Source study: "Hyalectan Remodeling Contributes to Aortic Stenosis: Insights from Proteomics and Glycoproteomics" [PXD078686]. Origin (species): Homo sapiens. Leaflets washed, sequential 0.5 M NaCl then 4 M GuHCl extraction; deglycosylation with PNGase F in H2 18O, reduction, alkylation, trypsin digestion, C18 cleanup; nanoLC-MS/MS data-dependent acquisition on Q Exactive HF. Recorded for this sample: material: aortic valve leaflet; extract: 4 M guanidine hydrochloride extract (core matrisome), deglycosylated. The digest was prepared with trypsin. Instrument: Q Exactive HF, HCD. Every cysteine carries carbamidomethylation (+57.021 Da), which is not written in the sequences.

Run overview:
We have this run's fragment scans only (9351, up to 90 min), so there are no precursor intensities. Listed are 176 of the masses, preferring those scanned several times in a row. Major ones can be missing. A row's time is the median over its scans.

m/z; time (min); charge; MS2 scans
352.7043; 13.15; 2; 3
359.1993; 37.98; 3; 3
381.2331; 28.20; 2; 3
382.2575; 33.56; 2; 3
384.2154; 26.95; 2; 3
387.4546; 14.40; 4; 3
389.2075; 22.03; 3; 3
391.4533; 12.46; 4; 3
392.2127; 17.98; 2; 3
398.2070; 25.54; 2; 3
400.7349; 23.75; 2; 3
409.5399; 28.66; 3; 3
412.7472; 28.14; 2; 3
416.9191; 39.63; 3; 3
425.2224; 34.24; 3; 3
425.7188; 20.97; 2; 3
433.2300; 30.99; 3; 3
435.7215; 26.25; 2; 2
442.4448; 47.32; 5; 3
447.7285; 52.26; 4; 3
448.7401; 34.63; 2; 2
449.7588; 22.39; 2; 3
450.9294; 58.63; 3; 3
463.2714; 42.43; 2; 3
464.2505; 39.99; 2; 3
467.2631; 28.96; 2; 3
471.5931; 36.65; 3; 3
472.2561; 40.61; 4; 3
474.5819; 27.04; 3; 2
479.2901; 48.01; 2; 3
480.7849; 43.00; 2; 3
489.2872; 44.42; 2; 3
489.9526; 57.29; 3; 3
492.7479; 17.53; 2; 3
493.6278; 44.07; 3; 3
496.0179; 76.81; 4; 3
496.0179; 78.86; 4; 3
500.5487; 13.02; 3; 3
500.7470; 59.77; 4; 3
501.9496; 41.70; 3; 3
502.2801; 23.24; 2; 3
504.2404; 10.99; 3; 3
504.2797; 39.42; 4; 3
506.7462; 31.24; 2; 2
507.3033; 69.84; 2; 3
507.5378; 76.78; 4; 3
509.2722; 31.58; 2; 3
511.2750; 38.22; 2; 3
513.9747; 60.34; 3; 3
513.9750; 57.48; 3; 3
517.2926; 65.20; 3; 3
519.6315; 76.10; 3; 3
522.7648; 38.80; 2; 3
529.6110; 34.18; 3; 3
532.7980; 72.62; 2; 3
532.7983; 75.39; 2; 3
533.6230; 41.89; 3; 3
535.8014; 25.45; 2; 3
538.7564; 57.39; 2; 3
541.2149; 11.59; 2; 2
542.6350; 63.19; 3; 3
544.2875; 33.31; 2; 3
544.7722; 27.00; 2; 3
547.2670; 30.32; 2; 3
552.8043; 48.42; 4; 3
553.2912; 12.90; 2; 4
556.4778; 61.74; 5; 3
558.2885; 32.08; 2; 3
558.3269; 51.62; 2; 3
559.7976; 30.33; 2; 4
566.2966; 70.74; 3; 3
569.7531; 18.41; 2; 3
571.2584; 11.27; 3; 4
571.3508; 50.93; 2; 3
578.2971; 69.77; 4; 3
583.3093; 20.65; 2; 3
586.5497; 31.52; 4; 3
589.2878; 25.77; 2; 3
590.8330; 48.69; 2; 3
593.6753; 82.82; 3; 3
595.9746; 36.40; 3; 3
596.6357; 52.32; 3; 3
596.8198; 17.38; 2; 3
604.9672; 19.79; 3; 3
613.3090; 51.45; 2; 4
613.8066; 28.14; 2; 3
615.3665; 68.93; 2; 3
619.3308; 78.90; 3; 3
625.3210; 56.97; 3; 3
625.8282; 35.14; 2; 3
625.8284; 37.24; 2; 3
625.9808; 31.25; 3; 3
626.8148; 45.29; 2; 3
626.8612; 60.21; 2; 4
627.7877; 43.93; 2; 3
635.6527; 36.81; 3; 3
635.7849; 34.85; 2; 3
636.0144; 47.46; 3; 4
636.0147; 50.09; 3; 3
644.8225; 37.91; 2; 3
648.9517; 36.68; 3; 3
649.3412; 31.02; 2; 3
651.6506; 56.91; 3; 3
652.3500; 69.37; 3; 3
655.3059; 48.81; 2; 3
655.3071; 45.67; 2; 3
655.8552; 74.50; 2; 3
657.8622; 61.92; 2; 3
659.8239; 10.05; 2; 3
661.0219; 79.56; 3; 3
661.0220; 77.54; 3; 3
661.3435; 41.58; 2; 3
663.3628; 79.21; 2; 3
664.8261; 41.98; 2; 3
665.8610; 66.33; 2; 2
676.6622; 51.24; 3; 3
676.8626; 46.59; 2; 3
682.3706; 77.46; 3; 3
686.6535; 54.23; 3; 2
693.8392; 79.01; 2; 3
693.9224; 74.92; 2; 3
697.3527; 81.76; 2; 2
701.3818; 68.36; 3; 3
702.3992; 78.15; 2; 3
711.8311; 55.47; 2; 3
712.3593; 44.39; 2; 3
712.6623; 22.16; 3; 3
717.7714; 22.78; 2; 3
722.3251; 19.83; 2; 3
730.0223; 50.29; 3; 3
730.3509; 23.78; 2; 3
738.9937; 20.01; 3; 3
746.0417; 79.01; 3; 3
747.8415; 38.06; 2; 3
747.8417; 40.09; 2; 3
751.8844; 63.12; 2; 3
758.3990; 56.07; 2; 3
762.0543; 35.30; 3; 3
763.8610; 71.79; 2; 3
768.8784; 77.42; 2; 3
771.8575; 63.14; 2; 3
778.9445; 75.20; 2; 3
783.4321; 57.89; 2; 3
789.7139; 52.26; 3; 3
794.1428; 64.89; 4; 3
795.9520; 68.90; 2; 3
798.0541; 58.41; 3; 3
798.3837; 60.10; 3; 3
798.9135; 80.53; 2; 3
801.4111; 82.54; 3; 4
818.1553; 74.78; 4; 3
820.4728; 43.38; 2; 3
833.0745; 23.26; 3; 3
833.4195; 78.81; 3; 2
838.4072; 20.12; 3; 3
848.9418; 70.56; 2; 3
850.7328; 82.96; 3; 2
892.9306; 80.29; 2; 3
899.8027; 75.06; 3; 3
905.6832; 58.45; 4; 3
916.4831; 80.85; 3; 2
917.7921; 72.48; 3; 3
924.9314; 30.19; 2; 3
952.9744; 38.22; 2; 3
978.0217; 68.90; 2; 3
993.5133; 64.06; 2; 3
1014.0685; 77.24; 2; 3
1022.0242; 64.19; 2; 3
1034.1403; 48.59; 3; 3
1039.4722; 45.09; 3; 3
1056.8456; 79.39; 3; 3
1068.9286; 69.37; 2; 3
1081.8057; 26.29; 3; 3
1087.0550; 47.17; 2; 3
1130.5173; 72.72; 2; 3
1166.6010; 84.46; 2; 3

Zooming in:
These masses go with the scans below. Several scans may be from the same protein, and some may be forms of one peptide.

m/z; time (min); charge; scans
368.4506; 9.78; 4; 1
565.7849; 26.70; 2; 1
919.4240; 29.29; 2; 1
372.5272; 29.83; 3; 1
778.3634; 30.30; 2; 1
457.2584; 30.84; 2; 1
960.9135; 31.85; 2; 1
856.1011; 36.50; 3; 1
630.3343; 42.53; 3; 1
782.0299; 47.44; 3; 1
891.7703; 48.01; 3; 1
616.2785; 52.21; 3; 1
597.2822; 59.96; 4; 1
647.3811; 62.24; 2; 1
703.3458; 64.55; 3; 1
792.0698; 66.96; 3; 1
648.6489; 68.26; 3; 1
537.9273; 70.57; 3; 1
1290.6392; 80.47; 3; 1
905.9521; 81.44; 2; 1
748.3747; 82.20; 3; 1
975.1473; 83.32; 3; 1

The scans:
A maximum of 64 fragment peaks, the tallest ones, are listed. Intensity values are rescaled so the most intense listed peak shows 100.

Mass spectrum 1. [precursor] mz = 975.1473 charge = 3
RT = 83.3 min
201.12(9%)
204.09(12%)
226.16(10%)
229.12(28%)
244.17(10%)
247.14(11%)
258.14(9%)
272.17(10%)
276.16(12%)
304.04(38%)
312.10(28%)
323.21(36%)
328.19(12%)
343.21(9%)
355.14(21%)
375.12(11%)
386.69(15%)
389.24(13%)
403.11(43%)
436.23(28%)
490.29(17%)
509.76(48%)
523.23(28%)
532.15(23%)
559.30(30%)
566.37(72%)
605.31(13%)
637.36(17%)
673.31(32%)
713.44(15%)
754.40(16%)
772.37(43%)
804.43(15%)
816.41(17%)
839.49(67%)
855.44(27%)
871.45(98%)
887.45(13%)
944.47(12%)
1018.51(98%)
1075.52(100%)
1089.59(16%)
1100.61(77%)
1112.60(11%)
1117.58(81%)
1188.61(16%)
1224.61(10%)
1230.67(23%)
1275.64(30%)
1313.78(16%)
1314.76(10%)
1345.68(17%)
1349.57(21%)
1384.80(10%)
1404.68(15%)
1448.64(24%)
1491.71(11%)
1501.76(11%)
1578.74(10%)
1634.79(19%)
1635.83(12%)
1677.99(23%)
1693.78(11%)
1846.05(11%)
Possible identities:
#1 RCGALDVVFVIDSSESIGYTN[+0.9840]FTLEK as its M+2 isotope [fair, 80%]
#2 RCGALDVVFVIDSSESIGYTNFTLEK as its M+3 isotope [speculative, 10%]
Source protein: Collagen alpha-2(VI) chain (COL6A2, P12110)
Explained peaks for the first candidate: 201.12 is int(SI); 229.12 is int(LD); 247.14 is int(VF); 258.14 is y2-H2O; 276.16 is y2; 328.19 is int(LDV); 386.69 is b7++; 389.24 is y3; 436.23 is b8++; 490.29 is y4; 509.76 is b9++; 559.30 is b10++; 637.36 is y5; 673.31 is b6; 772.37 is b7; 871.45 is b8; 944.47 is b18-H2O++; 1018.51 is b9; 1075.52 is y19++; 1089.59 is a10; 1117.58 is b10; 1230.67 is b11; 1345.68 is b12; 1501.76 is b14-H2O

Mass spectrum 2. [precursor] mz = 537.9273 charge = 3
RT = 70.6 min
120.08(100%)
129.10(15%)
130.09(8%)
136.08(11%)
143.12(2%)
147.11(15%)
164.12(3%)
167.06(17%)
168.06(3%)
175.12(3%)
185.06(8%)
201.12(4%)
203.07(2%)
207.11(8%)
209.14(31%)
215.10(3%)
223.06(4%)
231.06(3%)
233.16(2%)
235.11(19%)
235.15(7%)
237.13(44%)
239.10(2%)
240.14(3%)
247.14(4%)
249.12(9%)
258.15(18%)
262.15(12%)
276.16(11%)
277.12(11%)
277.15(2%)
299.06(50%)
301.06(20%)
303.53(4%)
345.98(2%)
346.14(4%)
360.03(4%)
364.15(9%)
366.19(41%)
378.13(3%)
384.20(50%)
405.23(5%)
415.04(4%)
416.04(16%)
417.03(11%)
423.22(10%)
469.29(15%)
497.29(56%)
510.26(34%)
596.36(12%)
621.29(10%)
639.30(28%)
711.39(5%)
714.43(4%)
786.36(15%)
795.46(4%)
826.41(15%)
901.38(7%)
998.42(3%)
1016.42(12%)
Possible identities:
#1 HVFIVDDFESFEK [firm, 99%]
Source protein: Collagen alpha-1(XII) chain (COL12A1, Q99715)
Explained peaks: 120.08 is imm. F; 129.10 is y1-H2O; 130.09 is y1-NH3; 147.11 is y1; 203.07 is int(DD-CO); 207.11 is int(SF-CO); 209.14 is a2; 215.10 is int(VD); 231.06 is int(DD); 235.11 is int(SF); 237.13 is b2; 247.14 is int(VF); 249.12 is int(FE-CO); 258.15 is y2-H2O; 276.16 is y2; 277.12 is int(FE); 346.14 is int(FES-H2O); 364.15 is int(FES); 366.19 is b3-H2O; 378.13 is int(DDF); 384.20 is b3; 423.22 is y3; 469.29 is a4; 497.29 is b4; 510.26 is y4; 596.36 is b5; 621.29 is y5-H2O; 639.30 is y5; 711.39 is b6; 786.36 is y6; 826.41 is b7; 901.38 is y7; 998.42 is y8-H2O; 1016.42 is y8

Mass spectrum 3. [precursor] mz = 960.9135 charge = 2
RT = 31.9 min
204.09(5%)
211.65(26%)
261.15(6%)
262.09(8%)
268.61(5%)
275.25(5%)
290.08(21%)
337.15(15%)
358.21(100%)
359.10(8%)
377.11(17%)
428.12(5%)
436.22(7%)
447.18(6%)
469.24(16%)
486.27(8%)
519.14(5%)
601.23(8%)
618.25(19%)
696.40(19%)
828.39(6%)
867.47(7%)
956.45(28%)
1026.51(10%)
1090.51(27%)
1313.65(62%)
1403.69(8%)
Possible identities:
#1 CESCAPGYEGNPIQPGGK [good, 90%]
Source protein: Basement membrane-specific heparan sulfate proteoglycan core protein (HSPG2, P98160)
Explained peaks: 261.15 is y3; 262.09 is a2; 290.08 is b2; 358.21 is y4; 359.10 is b3-H2O; 377.11 is b3; 447.18 is int(PGYE); 469.24 is y5-NH3; 486.27 is y5; 519.14 is b4-H2O; 618.25 is int(PGYEGN); 696.40 is y7; 867.47 is y9; 1313.65 is y13

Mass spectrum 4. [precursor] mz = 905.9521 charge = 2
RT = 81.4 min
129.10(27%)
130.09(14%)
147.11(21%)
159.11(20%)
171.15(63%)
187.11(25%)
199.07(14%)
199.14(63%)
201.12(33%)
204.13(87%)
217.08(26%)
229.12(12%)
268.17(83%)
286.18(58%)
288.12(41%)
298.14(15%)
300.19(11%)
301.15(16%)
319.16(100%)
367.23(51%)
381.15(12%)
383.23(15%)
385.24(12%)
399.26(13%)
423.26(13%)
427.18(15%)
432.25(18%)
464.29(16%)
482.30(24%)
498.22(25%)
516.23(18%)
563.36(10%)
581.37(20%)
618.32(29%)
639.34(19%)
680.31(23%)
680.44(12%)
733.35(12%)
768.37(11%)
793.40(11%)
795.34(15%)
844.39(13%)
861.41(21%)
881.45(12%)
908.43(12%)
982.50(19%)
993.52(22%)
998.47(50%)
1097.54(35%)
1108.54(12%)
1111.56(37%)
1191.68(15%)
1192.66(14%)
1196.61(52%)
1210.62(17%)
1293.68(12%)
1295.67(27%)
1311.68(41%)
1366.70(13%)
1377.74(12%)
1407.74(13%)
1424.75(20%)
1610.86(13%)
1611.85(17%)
Possible identities:
#1 EVSEAVVDTLESEYLK [firm, 99%]
Source protein: Basement membrane-specific heparan sulfate proteoglycan core protein (HSPG2, P98160)
Explained peaks: 129.10 is y1-H2O; 130.09 is y1-NH3; 147.11 is y1; 201.12 is a2; 229.12 is b2; 288.12 is int(SEA); 298.14 is b3-H2O; 423.26 is y3; 427.18 is b4-H2O; 498.22 is b5-H2O; 516.23 is b5; 639.34 is y5; 768.37 is y6; 881.45 is y7; 982.50 is y8; 1097.54 is y9; 1196.61 is y10; 1295.67 is y11; 1366.70 is y12

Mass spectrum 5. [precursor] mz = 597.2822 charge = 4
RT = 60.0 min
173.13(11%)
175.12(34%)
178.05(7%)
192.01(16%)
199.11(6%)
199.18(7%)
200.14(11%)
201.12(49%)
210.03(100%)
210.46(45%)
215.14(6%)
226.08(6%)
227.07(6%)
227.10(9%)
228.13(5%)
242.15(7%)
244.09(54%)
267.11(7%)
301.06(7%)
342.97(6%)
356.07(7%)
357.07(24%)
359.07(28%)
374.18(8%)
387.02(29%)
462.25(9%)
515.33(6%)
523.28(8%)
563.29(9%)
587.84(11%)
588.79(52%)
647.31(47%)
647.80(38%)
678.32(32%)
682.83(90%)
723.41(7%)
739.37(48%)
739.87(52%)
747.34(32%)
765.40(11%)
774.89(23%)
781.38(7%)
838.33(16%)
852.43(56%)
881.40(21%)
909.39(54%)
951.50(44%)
Possible identities:
#1 RGTFTDCALAN[+0.9840]MTEQIRQDR as its M+2 isotope [fair, 80%]
#2 RGTFTDCALANMTEQIRQDR as its M+3 isotope [speculative, 5%]
#3 other [speculative, 15%]
Source protein: Collagen alpha-2(VI) chain (COL6A2, P12110)
Explained peaks for the first candidate: 175.12 is y1; 462.25 is b4; 523.28 is y8++; 563.29 is b5; 588.79 is y9++; 678.32 is b6; 838.33 is b7; 881.40 is a8; 909.39 is b8

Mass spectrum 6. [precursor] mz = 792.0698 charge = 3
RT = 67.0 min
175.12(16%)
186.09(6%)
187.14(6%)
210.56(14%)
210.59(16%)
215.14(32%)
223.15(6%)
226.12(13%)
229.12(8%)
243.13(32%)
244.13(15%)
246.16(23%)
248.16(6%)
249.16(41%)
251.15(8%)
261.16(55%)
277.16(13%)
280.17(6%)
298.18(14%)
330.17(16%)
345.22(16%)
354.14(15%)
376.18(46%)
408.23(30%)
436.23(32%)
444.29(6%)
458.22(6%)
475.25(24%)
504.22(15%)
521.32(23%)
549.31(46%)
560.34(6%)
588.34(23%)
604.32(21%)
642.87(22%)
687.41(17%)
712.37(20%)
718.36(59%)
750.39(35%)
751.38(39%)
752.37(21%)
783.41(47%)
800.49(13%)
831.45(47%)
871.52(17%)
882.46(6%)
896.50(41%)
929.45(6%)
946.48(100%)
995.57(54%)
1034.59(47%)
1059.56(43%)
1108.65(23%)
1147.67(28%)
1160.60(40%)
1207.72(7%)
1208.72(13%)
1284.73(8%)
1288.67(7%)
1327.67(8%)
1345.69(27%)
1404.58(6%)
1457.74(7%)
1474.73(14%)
Possible identities:
#1 IESSSPTVVEGQTLDLNCVVAR [firm, 99%]
Source protein: Basement membrane-specific heparan sulfate proteoglycan core protein (HSPG2, P98160)
Explained peaks: 175.12 is y1; 215.14 is a2; 243.13 is b2; 246.16 is y2; 280.17 is int(PTV-H2O); 298.18 is int(PTV); 330.17 is b3; 345.22 is y3; 444.29 is y4; 458.22 is int(QTLD); 604.32 is y5; 718.36 is y6; 831.45 is y7; 882.46 is b9-H2O; 929.45 is y8-NH3; 946.48 is y8; 1059.56 is y9; 1160.60 is y10; 1288.67 is y11; 1327.67 is y12-H2O; 1345.69 is y12; 1474.73 is y13

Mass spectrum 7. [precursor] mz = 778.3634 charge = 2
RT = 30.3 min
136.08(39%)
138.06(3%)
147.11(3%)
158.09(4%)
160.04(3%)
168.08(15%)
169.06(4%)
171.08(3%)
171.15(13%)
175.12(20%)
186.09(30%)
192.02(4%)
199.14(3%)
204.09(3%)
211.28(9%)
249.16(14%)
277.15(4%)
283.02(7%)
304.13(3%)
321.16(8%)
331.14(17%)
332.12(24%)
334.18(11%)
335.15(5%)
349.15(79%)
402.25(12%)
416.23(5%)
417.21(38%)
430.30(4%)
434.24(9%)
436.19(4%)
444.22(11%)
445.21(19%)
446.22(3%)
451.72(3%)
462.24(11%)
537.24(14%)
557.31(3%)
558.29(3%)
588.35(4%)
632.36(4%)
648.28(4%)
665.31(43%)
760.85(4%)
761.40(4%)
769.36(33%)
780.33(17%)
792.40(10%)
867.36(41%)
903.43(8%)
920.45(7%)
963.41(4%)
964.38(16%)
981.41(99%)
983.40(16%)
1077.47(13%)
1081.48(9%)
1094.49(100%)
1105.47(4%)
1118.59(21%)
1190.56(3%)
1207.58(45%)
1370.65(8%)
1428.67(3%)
Possible identities:
#1 QGYILNSDQTTCR [firm, 99%]
Source protein: Matrilin-2 (MATN2, O00339)
Explained peaks: 136.08 is imm. Y; 158.09 is a2; 168.08 is b2-H2O; 169.06 is b2-NH3; 175.12 is y1; 186.09 is b2; 249.16 is int(YI-CO); 277.15 is int(YI); 321.16 is a3; 331.14 is b3-H2O; 332.12 is b3-NH3; 334.18 is int(GYI); 335.15 is y2; 349.15 is b3; 434.24 is a4; 436.19 is y3; 444.22 is b4-H2O; 445.21 is b4-NH3; 462.24 is b4; 537.24 is y4; 557.31 is b5-H2O; 558.29 is b5-NH3; 648.28 is y5-NH3; 665.31 is y5; 769.36 is prec-H2O++; 780.33 is y6; 867.36 is y7; 963.41 is y8-H2O; 964.38 is y8-NH3; 981.41 is y8; 1077.47 is y9-NH3; 1094.49 is y9; 1190.56 is y10-NH3; 1207.58 is y10; 1370.65 is y11

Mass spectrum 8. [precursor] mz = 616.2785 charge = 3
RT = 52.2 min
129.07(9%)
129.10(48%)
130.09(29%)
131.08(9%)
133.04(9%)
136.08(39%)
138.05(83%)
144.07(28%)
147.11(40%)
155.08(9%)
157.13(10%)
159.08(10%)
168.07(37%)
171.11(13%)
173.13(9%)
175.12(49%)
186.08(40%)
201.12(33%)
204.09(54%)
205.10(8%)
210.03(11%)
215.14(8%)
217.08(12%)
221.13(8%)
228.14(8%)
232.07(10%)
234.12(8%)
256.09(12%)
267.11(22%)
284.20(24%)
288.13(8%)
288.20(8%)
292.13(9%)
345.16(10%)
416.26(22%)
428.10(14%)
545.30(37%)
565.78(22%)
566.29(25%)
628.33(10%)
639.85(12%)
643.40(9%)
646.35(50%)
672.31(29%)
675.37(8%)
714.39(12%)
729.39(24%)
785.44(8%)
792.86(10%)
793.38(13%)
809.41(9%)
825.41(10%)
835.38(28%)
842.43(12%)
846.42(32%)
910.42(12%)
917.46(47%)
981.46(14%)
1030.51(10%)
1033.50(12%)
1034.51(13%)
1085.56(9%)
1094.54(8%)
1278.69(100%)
Possible identities:
#1 GTFTDCALAN[+0.9840]M[+15.9949]TEQIR as its M+2 isotope [fair, 80%]
#2 GTFTDCALANM[+15.9949]TEQIR as its M+3 isotope [speculative, 5%]
Source protein: Collagen alpha-2(VI) chain (COL6A2, P12110)
Explained peaks for the first candidate: 131.08 is a2; 133.04 is imm. C(cam); 159.08 is b2; 175.12 is y1; 288.13 is b3-H2O; 288.20 is y2; 416.26 is y3; 545.30 is y4; 646.35 is y5; 729.39 is y6-CH4SO; 793.38 is y6

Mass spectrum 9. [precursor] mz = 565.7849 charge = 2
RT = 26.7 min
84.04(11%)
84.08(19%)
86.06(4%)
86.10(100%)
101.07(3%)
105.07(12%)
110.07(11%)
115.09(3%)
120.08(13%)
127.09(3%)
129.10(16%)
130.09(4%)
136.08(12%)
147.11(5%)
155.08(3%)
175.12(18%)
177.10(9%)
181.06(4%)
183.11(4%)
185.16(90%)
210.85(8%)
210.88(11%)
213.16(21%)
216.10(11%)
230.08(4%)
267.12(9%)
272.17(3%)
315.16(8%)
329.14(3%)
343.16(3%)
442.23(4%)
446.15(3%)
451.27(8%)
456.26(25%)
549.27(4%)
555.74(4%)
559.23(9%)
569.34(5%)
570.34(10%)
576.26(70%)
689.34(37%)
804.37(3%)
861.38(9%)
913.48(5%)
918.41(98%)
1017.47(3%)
Possible identities:
#1 LVGGDIPCSGR [firm, 99%]
Source protein: Scavenger receptor cysteine-rich type 1 protein M130 (CD163, Q86VB7)
Explained peaks: 86.10 is imm. L/I; 175.12 is y1; 185.16 is a2; 213.16 is b2; 230.08 is int(GGD); 329.14 is int(VGGD); 343.16 is int(GGDI); 442.23 is b5; 559.23 is y5-NH3; 576.26 is y5; 689.34 is y6; 804.37 is y7; 918.41 is y9; 1017.47 is y10

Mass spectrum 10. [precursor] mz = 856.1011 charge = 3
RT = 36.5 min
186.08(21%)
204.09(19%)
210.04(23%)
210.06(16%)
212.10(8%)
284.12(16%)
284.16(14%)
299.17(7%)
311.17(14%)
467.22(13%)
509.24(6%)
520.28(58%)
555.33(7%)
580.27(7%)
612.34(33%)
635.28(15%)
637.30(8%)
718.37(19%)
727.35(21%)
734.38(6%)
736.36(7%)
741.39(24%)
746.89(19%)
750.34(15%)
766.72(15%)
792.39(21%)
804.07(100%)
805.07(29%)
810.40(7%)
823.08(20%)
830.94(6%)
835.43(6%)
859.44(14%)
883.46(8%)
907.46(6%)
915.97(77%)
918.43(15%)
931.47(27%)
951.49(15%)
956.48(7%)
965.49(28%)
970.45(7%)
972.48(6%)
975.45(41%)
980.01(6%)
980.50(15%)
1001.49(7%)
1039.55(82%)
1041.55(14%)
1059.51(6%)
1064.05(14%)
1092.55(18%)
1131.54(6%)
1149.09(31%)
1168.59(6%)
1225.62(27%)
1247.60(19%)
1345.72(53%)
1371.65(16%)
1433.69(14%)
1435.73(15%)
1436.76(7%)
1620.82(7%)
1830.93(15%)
Possible identities:
#1 VGP[+15.9949]P[+15.9949]GPAGAP[+15.9949]GPAGPLGEP[+15.9949]GKEGPP[+15.9949]GLR [fair, 70%]
#2 other [speculative, 30%]
Source protein: Collagen alpha-2(V) chain (COL5A2, P05997), if the peptide is right
Explained peaks: 284.12 is int(GP[+15.9949]P[+15.9949]); 284.16 is int(P[+15.9949]GL); 299.17 is int(P[+15.9949]GK); 467.22 is int(P[+15.9949]GPAGA); 509.24 is int(P[+15.9949]P[+15.9949]GPAG); 520.28 is y10++; 555.33 is y5; 612.34 is y6; 736.36 is b9; 741.39 is y7; 746.89 is y15++; 804.07 is y26+++; 823.08 is y27+++; 830.94 is y17++; 859.44 is y18++; 907.46 is y19-NH3++; 915.97 is y19++; 951.49 is y20++; 980.01 is y21++; 1039.55 is y10; 1064.05 is y23++; 1092.55 is y24++; 1131.54 is b14; 1149.09 is y25++; 1168.59 is y11; 1225.62 is y12; 1830.93 is y19

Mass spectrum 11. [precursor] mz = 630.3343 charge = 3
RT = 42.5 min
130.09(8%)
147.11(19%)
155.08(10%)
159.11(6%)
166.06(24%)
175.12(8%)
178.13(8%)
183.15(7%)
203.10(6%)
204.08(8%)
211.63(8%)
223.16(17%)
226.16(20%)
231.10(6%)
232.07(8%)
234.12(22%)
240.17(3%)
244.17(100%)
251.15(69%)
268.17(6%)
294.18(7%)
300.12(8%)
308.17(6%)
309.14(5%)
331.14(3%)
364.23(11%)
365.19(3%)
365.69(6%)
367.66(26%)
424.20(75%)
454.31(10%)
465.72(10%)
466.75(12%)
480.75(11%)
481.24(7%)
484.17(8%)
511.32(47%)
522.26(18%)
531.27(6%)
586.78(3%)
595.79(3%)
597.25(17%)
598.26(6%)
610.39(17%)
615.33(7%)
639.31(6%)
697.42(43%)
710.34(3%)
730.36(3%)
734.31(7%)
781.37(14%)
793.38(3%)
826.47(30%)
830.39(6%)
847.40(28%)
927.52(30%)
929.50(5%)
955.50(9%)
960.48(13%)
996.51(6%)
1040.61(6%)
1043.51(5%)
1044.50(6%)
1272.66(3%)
Possible identities: unidentified

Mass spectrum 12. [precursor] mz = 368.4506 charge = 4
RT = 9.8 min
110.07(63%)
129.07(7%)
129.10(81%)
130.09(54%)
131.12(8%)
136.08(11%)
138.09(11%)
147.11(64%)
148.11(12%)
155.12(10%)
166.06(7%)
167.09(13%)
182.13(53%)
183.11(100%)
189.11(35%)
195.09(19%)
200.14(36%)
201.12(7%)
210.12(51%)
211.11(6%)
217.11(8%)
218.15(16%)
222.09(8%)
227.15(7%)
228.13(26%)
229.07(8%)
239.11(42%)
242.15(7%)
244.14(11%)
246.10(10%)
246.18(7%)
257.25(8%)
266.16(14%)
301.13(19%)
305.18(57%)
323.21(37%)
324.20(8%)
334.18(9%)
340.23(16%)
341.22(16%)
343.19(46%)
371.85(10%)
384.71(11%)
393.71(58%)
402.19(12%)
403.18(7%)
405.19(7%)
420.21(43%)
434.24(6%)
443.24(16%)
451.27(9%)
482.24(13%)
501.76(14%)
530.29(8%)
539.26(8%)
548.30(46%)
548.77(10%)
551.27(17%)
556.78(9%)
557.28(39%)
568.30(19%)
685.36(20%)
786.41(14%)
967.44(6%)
Possible identities: no reliable match

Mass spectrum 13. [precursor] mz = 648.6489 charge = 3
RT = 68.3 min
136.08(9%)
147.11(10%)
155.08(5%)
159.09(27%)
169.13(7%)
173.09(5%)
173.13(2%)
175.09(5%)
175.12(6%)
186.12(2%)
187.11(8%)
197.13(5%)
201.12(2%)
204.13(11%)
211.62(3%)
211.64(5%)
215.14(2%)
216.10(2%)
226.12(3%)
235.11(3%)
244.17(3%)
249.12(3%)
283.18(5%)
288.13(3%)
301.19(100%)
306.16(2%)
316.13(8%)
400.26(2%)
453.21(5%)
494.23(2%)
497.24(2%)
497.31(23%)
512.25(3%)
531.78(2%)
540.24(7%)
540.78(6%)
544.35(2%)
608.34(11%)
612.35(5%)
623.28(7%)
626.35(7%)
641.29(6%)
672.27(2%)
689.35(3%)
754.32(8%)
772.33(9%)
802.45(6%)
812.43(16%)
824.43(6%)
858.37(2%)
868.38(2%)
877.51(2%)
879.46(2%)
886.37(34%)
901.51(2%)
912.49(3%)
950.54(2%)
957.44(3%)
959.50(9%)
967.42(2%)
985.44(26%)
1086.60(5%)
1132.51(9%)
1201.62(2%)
Possible identities:
#1 DVTHSTMNVFWEPVPGK [firm, 99%]
Source protein: Collagen alpha-1(XII) chain (COL12A1, Q99715)
Explained peaks: 147.11 is y1; 155.08 is int(PG); 159.09 is imm. W; 169.13 is int(PV-CO); 173.13 is int(VT-CO); 186.12 is y2-H2O; 187.11 is a2; 197.13 is int(PV); 201.12 is int(VT); 204.13 is y2; 283.18 is y3-H2O; 288.13 is int(WE-CO); 301.19 is y3; 316.13 is int(WE); 400.26 is y4; 453.21 is b4; 497.31 is y5; 512.25 is int(WEPV); 540.24 is b5; 608.34 is y6-H2O; 623.28 is b6-H2O; 626.35 is y6; 641.29 is b6; 754.32 is b7-H2O; 772.33 is b7; 812.43 is y7; 886.37 is b8; 959.50 is y8; 967.42 is b9-H2O; 985.44 is b9; 1132.51 is b10

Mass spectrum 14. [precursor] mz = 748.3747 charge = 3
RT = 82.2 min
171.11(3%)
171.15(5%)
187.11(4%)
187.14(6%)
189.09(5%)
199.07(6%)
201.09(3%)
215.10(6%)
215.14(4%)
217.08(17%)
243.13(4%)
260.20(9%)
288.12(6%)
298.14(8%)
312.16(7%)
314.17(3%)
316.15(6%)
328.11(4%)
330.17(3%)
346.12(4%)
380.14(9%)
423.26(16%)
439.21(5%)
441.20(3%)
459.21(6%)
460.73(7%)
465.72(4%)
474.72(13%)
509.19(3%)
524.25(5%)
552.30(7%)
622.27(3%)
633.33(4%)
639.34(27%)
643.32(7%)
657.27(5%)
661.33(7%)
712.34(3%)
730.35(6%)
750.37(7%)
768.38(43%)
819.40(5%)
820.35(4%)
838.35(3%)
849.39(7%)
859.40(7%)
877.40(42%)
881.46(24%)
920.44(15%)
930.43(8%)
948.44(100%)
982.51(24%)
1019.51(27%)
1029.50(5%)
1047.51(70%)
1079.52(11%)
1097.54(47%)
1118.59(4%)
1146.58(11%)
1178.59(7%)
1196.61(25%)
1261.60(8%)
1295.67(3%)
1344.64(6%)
Compared with scan 4, the neutral mass is about 432.21 Da heavier. Recurring here: that scan's y3, y5, y6, y7, y8, y9, y10 and y11. Moved by the same mass: scan 4's b2 to 661.33 (b5 here), b5 to 948.44 (b8 here).
Possible identities:
#1 EFREVSEAVVDTLESEYLK [firm, 99%]
Source protein: Basement membrane-specific heparan sulfate proteoglycan core protein (HSPG2, P98160)
Explained peaks: 171.11 is int(AV); 187.11 is int(VS); 187.14 is int(TL-CO); 189.09 is int(SE-CO); 199.07 is int(SE-H2O); 201.09 is int(EA); 215.10 is int(VD); 215.14 is int(TL); 217.08 is int(SE); 243.13 is int(LE); 260.20 is y2; 288.12 is int(SEA); 298.14 is int(EVS-H2O); 312.16 is int(DTL-H2O); 314.17 is int(VVD); 316.15 is int(EVS); 328.11 is int(ESE-H2O); 330.17 is int(DTL); 346.12 is int(ESE); 380.14 is int(SEY); 423.26 is y3; 439.21 is b7++; 459.21 is int(DTLE); 465.72 is b8-H2O++; 474.72 is b8++; 509.19 is int(ESEY); 524.25 is b9++; 552.30 is y4; 639.34 is y5; 643.32 is b5-H2O; 661.33 is b5; 730.35 is b6-H2O; 750.37 is y6-H2O; 768.38 is y6; 859.40 is b7-H2O; 877.40 is b7; 881.46 is y7; 920.44 is a8; 930.43 is b8-H2O; 948.44 is b8; 982.51 is y8; 1019.51 is a9; 1029.50 is b9-H2O; 1047.51 is b9; 1079.52 is y9-H2O; 1097.54 is y9; 1118.59 is a10; 1146.58 is b10; 1178.59 is y10-H2O; 1196.61 is y10; 1261.60 is b11; 1295.67 is y11; 1344.64 is b12-H2O

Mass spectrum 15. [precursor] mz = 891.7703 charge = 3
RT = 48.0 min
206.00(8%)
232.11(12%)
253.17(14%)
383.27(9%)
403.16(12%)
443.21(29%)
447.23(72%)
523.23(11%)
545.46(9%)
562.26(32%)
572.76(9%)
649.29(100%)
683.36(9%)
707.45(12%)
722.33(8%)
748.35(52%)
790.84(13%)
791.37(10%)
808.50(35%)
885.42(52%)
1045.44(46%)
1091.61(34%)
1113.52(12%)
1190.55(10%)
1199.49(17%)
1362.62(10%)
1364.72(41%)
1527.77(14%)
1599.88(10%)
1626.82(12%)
Possible identities:
#1 LRIPQVTPADSGEYVCHVSN[+0.9840]GAGSR as its M+2 isotope [good, 90%]
Source protein: Basement membrane-specific heparan sulfate proteoglycan core protein (HSPG2, P98160)
Explained peaks: 253.17 is b2-NH3; 383.27 is b3; 443.21 is y9++; 447.23 is y5; 523.23 is y10++; 562.26 is y6; 572.76 is y11++; 649.29 is y7; 707.45 is b6; 748.35 is y8; 790.84 is y15++; 808.50 is b7; 885.42 is y9; 1045.44 is y10; 1091.61 is b10; 1364.72 is b13; 1527.77 is b14

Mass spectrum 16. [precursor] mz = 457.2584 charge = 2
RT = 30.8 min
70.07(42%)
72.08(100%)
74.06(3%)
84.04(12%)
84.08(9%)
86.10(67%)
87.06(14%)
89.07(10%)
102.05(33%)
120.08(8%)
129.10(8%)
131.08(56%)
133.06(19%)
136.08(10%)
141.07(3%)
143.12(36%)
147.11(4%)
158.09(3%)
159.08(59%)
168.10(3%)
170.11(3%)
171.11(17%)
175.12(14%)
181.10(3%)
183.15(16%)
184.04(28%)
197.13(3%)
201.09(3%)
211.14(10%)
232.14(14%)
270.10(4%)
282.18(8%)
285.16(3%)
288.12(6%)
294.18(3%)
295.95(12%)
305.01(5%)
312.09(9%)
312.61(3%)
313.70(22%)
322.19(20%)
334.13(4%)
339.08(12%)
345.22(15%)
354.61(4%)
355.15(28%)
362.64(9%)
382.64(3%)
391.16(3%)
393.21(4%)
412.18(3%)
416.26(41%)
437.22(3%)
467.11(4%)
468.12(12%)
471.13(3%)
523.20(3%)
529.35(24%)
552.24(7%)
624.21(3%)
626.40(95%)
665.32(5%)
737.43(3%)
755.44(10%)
Possible identities:
#1 SAEPLALGR [firm, 99%]
Source protein: Basement membrane-specific heparan sulfate proteoglycan core protein (HSPG2, P98160)
Explained peaks: 70.07 is imm. P; 84.04 is imm. E-H2O; 86.10 is imm. L/I; 102.05 is imm. E; 131.08 is a2; 141.07 is b2-H2O; 143.12 is int(LG-CO); 158.09 is y1-NH3; 159.08 is b2; 171.11 is int(LG); 175.12 is y1; 183.15 is int(PL-CO); 201.09 is int(AE); 211.14 is int(PL); 232.14 is y2; 282.18 is int(PLA); 288.12 is b3; 313.70 is y6++; 345.22 is y3; 416.26 is y4; 529.35 is y5; 626.40 is y6; 737.43 is y7-H2O; 755.44 is y7

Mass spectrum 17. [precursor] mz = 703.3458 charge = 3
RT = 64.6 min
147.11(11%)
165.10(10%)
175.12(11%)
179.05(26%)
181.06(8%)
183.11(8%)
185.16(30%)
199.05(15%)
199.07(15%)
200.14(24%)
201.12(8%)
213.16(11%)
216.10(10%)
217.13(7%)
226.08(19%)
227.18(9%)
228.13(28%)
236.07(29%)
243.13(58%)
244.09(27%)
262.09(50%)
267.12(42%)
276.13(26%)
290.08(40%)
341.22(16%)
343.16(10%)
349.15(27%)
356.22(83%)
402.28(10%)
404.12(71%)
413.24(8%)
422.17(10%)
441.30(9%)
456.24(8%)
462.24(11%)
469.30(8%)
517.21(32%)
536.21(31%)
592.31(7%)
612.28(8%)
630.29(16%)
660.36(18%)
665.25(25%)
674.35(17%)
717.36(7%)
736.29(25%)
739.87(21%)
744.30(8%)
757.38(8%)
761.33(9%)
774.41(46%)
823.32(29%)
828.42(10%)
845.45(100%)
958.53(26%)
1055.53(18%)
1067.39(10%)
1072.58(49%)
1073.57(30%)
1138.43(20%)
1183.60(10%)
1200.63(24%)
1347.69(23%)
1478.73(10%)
Possible identities:
#1 CENLIMFQNLANEEVRK [firm, 99%]
Source protein: Matrilin-2 (MATN2, O00339)
Explained peaks: 147.11 is y1; 200.14 is int(NL-CO); 216.10 is int(EN-CO); 226.08 is int(EN-H2O); 227.18 is int(LI); 228.13 is int(NL); 244.09 is int(EN); 262.09 is a2; 276.13 is int(FQ); 290.08 is b2; 402.28 is y3; 404.12 is b3; 517.21 is b4; 592.31 is y10-NH3++; 612.28 is b5-H2O; 630.29 is b5; 660.36 is y5; 674.35 is y11++; 739.87 is y12++; 744.30 is b6-NH3; 757.38 is y6-NH3; 761.33 is b6; 774.41 is y6; 828.42 is y7-NH3; 845.45 is y7; 958.53 is y8; 1055.53 is y9-NH3; 1072.58 is y9; 1183.60 is y10-NH3; 1200.63 is y10; 1347.69 is y11; 1478.73 is y12

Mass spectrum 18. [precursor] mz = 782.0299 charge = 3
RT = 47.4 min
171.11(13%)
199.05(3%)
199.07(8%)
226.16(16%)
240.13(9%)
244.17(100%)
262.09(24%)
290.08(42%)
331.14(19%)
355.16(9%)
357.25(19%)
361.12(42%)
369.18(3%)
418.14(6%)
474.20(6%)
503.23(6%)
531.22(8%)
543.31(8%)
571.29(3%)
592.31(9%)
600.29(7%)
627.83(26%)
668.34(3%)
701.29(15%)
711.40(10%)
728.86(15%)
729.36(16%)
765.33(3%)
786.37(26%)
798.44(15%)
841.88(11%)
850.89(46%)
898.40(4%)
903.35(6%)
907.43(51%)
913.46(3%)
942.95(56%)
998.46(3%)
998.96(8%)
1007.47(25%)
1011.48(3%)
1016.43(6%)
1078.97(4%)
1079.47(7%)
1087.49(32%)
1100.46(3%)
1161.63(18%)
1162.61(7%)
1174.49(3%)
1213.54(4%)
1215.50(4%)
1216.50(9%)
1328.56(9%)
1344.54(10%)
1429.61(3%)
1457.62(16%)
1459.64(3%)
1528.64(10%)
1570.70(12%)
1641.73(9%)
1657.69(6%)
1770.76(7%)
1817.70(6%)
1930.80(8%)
Possible identities:
#1 GICEALEDSDGRQDSPAGELPK [firm, 99%]
Source protein: Matrilin-2 (MATN2, O00339)
Explained peaks: 171.11 is b2; 226.16 is y2-H2O; 244.17 is y2; 262.09 is int(CE-CO); 290.08 is int(CE); 331.14 is b3; 355.16 is int(PAGE); 357.25 is y3; 361.12 is int(CEA); 474.20 is int(ICEA); 503.23 is a5; 531.22 is b5; 543.31 is y5; 627.83 is y12++; 711.40 is y7; 728.86 is y14++; 729.36 is y14++ M+1; 786.37 is y15++; 798.44 is y8; 841.88 is y16-H2O++; 850.89 is y16++; 907.43 is y17++; 913.46 is y9; 942.95 is y18++; 998.46 is y19-H2O++; 998.96 is y19-NH3++; 1007.47 is y19++; 1078.97 is y20-NH3++; 1079.47 is y20-NH3++ M+1; 1087.49 is y20++; 1528.64 is b14-H2O

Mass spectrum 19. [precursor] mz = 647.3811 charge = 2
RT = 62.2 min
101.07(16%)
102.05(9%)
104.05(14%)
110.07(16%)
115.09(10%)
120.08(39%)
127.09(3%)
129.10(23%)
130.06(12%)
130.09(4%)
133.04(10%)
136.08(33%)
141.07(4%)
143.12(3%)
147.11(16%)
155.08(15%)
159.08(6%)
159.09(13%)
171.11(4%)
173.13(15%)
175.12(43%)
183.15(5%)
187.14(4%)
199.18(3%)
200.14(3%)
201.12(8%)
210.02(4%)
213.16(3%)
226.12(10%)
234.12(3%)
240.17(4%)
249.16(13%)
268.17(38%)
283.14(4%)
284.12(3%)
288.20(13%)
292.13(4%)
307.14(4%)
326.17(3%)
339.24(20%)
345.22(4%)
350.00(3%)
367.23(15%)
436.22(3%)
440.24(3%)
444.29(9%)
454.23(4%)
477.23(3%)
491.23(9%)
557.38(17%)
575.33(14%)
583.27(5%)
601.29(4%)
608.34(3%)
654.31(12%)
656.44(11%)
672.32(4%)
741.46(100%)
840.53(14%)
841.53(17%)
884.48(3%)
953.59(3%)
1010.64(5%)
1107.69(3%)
Possible identities:
#1 GEPGLVPVVTGIR [firm, 98%]
Source protein: Collagen alpha-2(V) chain (COL5A2, P05997)
Explained peaks: 102.05 is imm. E; 159.08 is a2; 175.12 is y1; 268.17 is int(PGL); 284.12 is b3; 288.20 is y2; 345.22 is y3; 367.23 is int(PGLV); 436.22 is b5-H2O; 454.23 is b5; 741.46 is y7; 840.53 is y8; 1010.64 is y10; 1107.69 is y11

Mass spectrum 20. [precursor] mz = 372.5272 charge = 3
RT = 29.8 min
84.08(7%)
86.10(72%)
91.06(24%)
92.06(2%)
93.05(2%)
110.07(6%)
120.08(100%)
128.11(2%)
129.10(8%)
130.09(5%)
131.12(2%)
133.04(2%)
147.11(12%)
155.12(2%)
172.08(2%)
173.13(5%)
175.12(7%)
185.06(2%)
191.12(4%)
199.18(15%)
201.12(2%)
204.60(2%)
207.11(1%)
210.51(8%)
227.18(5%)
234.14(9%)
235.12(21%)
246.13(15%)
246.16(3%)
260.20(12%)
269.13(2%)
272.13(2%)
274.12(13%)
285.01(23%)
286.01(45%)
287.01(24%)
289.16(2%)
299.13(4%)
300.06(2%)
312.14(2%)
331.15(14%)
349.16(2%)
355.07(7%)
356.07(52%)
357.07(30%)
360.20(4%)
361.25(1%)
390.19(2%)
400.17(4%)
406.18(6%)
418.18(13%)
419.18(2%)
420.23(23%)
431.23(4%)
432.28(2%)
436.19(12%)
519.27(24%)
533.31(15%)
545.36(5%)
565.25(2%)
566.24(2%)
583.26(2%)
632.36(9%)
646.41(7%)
Possible identities:
#1 HPNSFICLK [firm, 99%]
Source protein: Mimecan (OGN, P20774)
Explained peaks: 84.08 is imm. K-NH3; 86.10 is imm. L/I; 110.07 is imm. H; 120.08 is imm. F; 129.10 is y1-H2O; 130.09 is y1-NH3; 133.04 is imm. C(cam); 147.11 is y1; 235.12 is b2; 246.13 is int(IC-CO); 260.20 is y2; 274.12 is int(IC); 299.13 is int(PNS); 331.15 is b3-H2O; 349.16 is b3; 418.18 is b4-H2O; 420.23 is y3; 436.19 is b4; 533.31 is y4; 565.25 is b5-H2O; 566.24 is b5-NH3; 583.26 is b5

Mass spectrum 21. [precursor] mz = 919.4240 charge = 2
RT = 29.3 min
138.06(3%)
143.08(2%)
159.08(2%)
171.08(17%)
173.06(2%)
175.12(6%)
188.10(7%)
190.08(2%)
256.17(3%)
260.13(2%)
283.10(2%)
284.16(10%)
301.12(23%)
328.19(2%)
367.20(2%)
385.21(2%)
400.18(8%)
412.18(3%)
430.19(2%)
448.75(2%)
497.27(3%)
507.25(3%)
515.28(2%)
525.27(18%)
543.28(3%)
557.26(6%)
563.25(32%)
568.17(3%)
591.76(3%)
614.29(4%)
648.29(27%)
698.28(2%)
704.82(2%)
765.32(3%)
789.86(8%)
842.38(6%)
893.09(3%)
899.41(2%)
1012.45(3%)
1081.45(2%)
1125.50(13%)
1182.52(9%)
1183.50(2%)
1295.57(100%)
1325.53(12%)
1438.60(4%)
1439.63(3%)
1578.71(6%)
Possible identities:
#1 TGTP[+15.9949]GLP[+15.9949]GP[+15.9949]P[+15.9949]GPMGPP[+15.9949]GDR [fair, 70%]
#2 other [speculative, 30%]
Source protein: Collagen alpha-1(XII) chain (COL12A1, Q99715), if the peptide is right
Explained peaks: 143.08 is int(P[+15.9949]G-CO); 159.08 is b2; 171.08 is int(P[+15.9949]G); 173.06 is int(GD); 175.12 is y1; 260.13 is b3; 284.16 is int(P[+15.9949]GL); 412.18 is b5-H2O; 430.19 is b5; 515.28 is a6; 525.27 is b6-H2O; 543.28 is b6; 557.26 is y5; 563.25 is y11++; 591.76 is y12++; 614.29 is y6; 648.29 is y13++; 704.82 is y14++; 789.86 is y16++; 842.38 is y8; 899.41 is y9; 1012.45 is y10; 1125.50 is y11; 1182.52 is y12; 1295.57 is y13; 1578.71 is y16

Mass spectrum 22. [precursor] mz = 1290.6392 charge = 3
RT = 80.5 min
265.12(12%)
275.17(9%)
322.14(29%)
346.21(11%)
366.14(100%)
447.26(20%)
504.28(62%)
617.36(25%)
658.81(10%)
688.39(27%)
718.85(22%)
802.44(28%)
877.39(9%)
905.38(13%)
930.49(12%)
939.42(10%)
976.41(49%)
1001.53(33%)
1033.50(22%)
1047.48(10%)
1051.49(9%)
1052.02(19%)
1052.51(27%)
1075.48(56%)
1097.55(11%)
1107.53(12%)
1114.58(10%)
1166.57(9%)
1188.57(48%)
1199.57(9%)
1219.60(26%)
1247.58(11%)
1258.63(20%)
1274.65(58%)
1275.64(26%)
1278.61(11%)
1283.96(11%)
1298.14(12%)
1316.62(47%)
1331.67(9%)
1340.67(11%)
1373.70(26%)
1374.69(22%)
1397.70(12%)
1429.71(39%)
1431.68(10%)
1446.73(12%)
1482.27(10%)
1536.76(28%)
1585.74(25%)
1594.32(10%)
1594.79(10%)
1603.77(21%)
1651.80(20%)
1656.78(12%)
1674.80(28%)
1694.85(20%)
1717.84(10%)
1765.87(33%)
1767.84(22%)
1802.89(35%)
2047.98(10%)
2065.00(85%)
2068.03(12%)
Possible identities:
#1 TYGLMDSHAVLQISSAKPSDAGTYVCLAQNALGTAQK as its M+3 isotope [firm, 99%]
Source protein: Basement membrane-specific heparan sulfate proteoglycan core protein (HSPG2, P98160)
Explained peaks: 265.12 is b2; 275.17 is y2; 322.14 is b3; 346.21 is y3; 447.26 is y4; 504.28 is y5; 617.36 is y6; 658.81 is b12++; 688.39 is y7; 802.44 is y8; 905.38 is b8; 930.49 is y9; 976.41 is b9; 1001.53 is y10; 1075.48 is b10; 1188.57 is b11; 1219.60 is y24++; 1247.58 is b24++; 1274.65 is y12; 1283.96 is prec-NH3+++; 1316.62 is b12; 1331.67 is y26-NH3++; 1373.70 is y13; 1429.71 is b13; 1536.76 is y14; 1585.74 is b15-H2O; 1603.77 is b15; 1656.78 is b16-H2O; 1674.80 is b16; 1694.85 is y16; 1765.87 is y17; 1802.89 is b17; 2047.98 is y20-NH3; 2065.00 is y20

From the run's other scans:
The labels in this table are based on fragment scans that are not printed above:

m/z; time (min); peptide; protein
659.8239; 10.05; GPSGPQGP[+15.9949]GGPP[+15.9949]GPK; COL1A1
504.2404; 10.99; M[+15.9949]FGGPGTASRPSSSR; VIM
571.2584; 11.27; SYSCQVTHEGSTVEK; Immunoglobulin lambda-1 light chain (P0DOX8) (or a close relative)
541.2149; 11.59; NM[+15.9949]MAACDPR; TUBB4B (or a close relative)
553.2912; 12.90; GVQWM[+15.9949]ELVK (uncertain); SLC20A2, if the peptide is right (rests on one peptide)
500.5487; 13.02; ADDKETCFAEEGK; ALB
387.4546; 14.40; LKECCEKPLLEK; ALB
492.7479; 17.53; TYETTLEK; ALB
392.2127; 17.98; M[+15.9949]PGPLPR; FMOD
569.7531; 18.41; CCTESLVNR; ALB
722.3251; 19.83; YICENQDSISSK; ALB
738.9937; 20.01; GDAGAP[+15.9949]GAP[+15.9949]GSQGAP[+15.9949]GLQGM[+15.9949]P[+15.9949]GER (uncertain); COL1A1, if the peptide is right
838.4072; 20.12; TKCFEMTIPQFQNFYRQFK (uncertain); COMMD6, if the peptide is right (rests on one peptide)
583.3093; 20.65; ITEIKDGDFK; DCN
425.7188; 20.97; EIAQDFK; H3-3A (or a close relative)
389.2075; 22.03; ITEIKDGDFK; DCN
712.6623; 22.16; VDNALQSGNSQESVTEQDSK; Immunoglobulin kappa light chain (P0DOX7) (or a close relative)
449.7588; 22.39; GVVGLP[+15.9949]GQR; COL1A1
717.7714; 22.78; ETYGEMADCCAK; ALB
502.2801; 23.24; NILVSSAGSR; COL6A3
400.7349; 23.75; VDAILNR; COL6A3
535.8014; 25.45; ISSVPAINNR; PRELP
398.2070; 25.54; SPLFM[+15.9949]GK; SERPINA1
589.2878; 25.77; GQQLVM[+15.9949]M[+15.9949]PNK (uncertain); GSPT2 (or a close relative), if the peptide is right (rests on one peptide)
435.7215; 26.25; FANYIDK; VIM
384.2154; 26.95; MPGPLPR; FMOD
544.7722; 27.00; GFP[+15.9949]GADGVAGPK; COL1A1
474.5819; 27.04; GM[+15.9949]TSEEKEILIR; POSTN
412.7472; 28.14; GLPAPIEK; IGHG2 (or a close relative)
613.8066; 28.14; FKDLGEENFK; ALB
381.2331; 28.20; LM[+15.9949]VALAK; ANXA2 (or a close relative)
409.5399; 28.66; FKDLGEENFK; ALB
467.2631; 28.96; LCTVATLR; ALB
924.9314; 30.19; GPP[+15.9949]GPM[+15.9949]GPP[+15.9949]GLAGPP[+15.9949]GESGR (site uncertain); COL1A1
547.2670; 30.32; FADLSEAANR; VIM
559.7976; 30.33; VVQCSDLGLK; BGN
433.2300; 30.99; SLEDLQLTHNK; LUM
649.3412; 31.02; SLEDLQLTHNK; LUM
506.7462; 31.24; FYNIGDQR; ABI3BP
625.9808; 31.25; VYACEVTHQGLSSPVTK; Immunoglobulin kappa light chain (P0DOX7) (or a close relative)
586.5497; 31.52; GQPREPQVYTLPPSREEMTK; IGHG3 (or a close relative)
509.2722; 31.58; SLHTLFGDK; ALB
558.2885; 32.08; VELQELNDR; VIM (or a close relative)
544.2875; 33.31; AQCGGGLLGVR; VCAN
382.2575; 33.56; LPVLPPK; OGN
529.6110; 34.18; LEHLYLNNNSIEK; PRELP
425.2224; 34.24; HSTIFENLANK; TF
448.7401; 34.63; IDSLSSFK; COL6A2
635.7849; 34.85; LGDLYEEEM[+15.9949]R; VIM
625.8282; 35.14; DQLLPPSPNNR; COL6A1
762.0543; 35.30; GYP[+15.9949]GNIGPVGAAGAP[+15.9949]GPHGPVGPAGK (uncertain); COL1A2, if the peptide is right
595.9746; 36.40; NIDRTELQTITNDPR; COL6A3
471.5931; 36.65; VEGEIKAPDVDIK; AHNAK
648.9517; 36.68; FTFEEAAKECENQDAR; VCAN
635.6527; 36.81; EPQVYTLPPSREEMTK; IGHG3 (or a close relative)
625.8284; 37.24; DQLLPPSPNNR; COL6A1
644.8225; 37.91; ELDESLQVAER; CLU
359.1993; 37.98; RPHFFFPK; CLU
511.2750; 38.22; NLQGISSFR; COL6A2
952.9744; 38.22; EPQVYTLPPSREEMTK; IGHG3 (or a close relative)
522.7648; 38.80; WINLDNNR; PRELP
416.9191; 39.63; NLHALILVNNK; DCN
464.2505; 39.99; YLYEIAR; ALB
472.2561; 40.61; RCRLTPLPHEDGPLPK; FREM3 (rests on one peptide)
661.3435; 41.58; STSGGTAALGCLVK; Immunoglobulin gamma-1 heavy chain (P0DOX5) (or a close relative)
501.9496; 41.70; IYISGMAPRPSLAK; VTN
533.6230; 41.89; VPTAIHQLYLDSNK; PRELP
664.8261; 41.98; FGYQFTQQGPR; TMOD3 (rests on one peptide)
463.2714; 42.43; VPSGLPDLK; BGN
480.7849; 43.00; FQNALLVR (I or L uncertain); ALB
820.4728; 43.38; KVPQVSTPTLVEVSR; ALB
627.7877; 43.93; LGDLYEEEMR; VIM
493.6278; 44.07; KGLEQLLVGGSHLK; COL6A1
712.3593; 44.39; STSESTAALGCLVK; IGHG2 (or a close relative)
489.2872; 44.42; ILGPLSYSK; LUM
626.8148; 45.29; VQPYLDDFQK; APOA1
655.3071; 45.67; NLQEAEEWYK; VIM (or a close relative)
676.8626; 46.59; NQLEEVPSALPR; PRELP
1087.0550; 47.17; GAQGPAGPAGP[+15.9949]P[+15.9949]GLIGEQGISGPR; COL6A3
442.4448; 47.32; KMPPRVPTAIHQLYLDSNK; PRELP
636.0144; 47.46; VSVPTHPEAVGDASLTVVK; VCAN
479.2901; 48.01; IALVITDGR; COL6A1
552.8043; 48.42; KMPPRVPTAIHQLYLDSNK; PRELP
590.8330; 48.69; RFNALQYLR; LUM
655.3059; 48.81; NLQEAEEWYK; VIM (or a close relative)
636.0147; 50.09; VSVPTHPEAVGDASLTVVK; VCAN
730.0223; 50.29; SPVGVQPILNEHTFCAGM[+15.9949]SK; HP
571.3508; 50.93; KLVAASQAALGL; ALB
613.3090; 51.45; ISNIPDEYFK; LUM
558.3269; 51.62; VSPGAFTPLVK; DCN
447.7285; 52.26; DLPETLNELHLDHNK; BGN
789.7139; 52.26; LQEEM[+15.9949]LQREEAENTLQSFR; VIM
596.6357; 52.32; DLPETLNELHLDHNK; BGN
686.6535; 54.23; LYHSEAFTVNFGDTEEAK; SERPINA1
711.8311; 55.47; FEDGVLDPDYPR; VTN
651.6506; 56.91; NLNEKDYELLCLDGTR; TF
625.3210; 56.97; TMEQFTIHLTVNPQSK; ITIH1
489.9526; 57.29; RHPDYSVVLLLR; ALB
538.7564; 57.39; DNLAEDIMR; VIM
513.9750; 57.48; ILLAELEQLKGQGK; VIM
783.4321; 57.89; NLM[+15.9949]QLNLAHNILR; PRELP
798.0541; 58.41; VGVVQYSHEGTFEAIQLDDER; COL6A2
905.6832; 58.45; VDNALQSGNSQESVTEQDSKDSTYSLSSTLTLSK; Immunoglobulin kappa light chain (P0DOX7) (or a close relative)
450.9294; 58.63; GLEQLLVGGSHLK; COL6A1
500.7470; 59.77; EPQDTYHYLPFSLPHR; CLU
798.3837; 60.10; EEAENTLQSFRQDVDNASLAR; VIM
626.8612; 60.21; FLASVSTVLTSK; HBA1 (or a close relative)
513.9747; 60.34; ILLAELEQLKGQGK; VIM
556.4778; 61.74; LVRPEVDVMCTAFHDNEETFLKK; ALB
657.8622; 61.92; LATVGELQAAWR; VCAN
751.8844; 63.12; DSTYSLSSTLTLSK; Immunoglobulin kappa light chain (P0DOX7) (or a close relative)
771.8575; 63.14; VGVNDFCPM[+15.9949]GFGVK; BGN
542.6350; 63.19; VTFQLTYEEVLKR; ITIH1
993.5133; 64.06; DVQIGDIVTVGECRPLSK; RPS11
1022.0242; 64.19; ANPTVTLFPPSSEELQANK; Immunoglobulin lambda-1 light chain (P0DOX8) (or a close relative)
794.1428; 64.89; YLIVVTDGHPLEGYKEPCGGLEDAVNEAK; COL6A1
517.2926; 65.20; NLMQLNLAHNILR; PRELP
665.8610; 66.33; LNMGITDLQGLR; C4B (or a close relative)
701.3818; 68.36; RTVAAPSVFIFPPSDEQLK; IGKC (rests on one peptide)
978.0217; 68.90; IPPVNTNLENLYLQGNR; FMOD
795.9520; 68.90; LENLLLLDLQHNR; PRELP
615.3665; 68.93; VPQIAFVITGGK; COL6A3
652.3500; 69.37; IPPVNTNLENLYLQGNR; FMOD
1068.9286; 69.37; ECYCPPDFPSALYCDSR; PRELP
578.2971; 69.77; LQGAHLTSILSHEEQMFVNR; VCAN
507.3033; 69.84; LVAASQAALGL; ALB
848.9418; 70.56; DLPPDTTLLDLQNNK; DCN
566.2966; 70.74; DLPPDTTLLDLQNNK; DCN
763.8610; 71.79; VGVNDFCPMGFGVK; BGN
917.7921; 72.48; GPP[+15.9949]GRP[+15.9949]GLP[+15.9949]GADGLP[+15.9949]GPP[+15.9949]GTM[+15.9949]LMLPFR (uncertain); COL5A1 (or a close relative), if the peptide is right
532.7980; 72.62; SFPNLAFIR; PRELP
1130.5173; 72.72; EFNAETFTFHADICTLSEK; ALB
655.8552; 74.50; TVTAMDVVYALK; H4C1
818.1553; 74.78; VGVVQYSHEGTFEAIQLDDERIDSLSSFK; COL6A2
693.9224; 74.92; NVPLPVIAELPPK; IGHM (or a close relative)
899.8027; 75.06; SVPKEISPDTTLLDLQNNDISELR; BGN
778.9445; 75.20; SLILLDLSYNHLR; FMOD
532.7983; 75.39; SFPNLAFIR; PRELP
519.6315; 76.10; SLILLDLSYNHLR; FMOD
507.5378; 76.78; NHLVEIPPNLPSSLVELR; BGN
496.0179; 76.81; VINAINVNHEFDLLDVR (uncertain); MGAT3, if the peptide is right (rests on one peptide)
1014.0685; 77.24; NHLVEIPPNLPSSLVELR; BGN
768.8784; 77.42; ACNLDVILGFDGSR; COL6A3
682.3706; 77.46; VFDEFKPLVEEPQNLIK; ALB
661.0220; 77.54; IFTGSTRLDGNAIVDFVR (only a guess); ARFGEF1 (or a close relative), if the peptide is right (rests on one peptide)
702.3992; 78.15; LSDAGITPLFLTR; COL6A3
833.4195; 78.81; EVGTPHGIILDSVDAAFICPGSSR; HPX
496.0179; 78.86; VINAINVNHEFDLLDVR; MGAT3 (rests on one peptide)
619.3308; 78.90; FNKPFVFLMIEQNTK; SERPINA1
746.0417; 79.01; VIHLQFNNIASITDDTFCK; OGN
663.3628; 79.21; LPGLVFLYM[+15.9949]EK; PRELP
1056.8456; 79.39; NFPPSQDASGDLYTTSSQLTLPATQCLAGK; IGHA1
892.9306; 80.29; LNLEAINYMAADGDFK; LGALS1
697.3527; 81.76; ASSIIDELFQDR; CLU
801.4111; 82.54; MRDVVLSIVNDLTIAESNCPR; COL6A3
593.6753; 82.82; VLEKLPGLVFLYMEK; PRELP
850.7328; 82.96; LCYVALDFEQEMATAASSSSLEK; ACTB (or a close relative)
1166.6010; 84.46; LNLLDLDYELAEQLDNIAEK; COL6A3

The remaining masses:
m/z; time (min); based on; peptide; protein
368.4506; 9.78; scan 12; no label; -
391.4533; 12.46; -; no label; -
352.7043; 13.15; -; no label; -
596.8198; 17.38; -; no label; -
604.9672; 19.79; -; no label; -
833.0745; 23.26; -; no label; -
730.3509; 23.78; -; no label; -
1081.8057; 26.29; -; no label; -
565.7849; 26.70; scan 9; LVGGDIPCSGR; CD163
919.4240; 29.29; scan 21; TGTP[+15.9949]GLP[+15.9949]GP[+15.9949]P[+15.9949]GPMGPP[+15.9949]GDR (uncertain); COL12A1, if the peptide is right
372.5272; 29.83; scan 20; HPNSFICLK; OGN
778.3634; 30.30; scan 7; QGYILNSDQTTCR; MATN2
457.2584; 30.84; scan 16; SAEPLALGR; HSPG2
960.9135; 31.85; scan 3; CESCAPGYEGNPIQPGGK; HSPG2
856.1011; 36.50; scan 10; VGP[+15.9949]P[+15.9949]GPAGAP[+15.9949]GPAGPLGEP[+15.9949]GKEGPP[+15.9949]GLR (uncertain); COL5A2, if the peptide is right
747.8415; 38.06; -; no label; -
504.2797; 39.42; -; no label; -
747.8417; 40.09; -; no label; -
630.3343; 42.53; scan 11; no label; -
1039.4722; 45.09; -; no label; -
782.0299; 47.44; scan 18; GICEALEDSDGRQDSPAGELPK; MATN2
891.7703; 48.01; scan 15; LRIPQVTPADSGEYVCHVSN[+0.9840]GAGSR as its M+2 isotope; HSPG2
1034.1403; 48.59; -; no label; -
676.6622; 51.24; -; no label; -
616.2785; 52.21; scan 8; GTFTDCALAN[+0.9840]M[+15.9949]TEQIR as its M+2 isotope (uncertain); COL6A2
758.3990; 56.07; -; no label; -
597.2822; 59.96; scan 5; RGTFTDCALAN[+0.9840]MTEQIRQDR as its M+2 isotope (uncertain); COL6A2
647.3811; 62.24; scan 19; GEPGLVPVVTGIR; COL5A2
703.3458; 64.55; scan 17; CENLIMFQNLANEEVRK; MATN2
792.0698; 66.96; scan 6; IESSSPTVVEGQTLDLNCVVAR; HSPG2
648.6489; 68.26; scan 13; DVTHSTMNVFWEPVPGK; COL12A1
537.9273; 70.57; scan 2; HVFIVDDFESFEK; COL12A1
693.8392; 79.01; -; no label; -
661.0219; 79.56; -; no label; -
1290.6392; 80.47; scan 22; TYGLMDSHAVLQISSAKPSDAGTYVCLAQNALGTAQK as its M+3 isotope; HSPG2
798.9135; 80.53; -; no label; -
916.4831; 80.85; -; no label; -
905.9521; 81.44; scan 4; EVSEAVVDTLESEYLK; HSPG2
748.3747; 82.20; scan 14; EFREVSEAVVDTLESEYLK; HSPG2
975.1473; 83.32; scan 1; RCGALDVVFVIDSSESIGYTN[+0.9840]FTLEK as its M+2 isotope (uncertain); COL6A2

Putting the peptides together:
- Scans 1, 5 and 8: 3 peptides of Collagen alpha-2(VI) chain (COL6A2, P12110). These scans cover residues 130-149 and 610-635 of its 1019 residues.
- Scans 2 and 13: 2 peptides of Collagen alpha-1(XII) chain (COL12A1, Q99715). These scans cover residues 1576-1592 and 2479-2491 of its 3063 residues. Scan 21 may belong here too.
- Scans 3, 4, 6, 14, 15, 16 and 22: 7 peptides of Basement membrane-specific heparan sulfate proteoglycan core protein (HSPG2, P98160). These scans cover residues 107-125, 851-868, 2585-2609, 2634-2655, 3160-3196 and 4004-4012 of its 4391 residues.
- Scans 7, 17 and 18: 3 peptides of Matrilin-2 (MATN2, O00339). These scans cover residues 266-278, 833-854 and 918-934 of its 956 residues.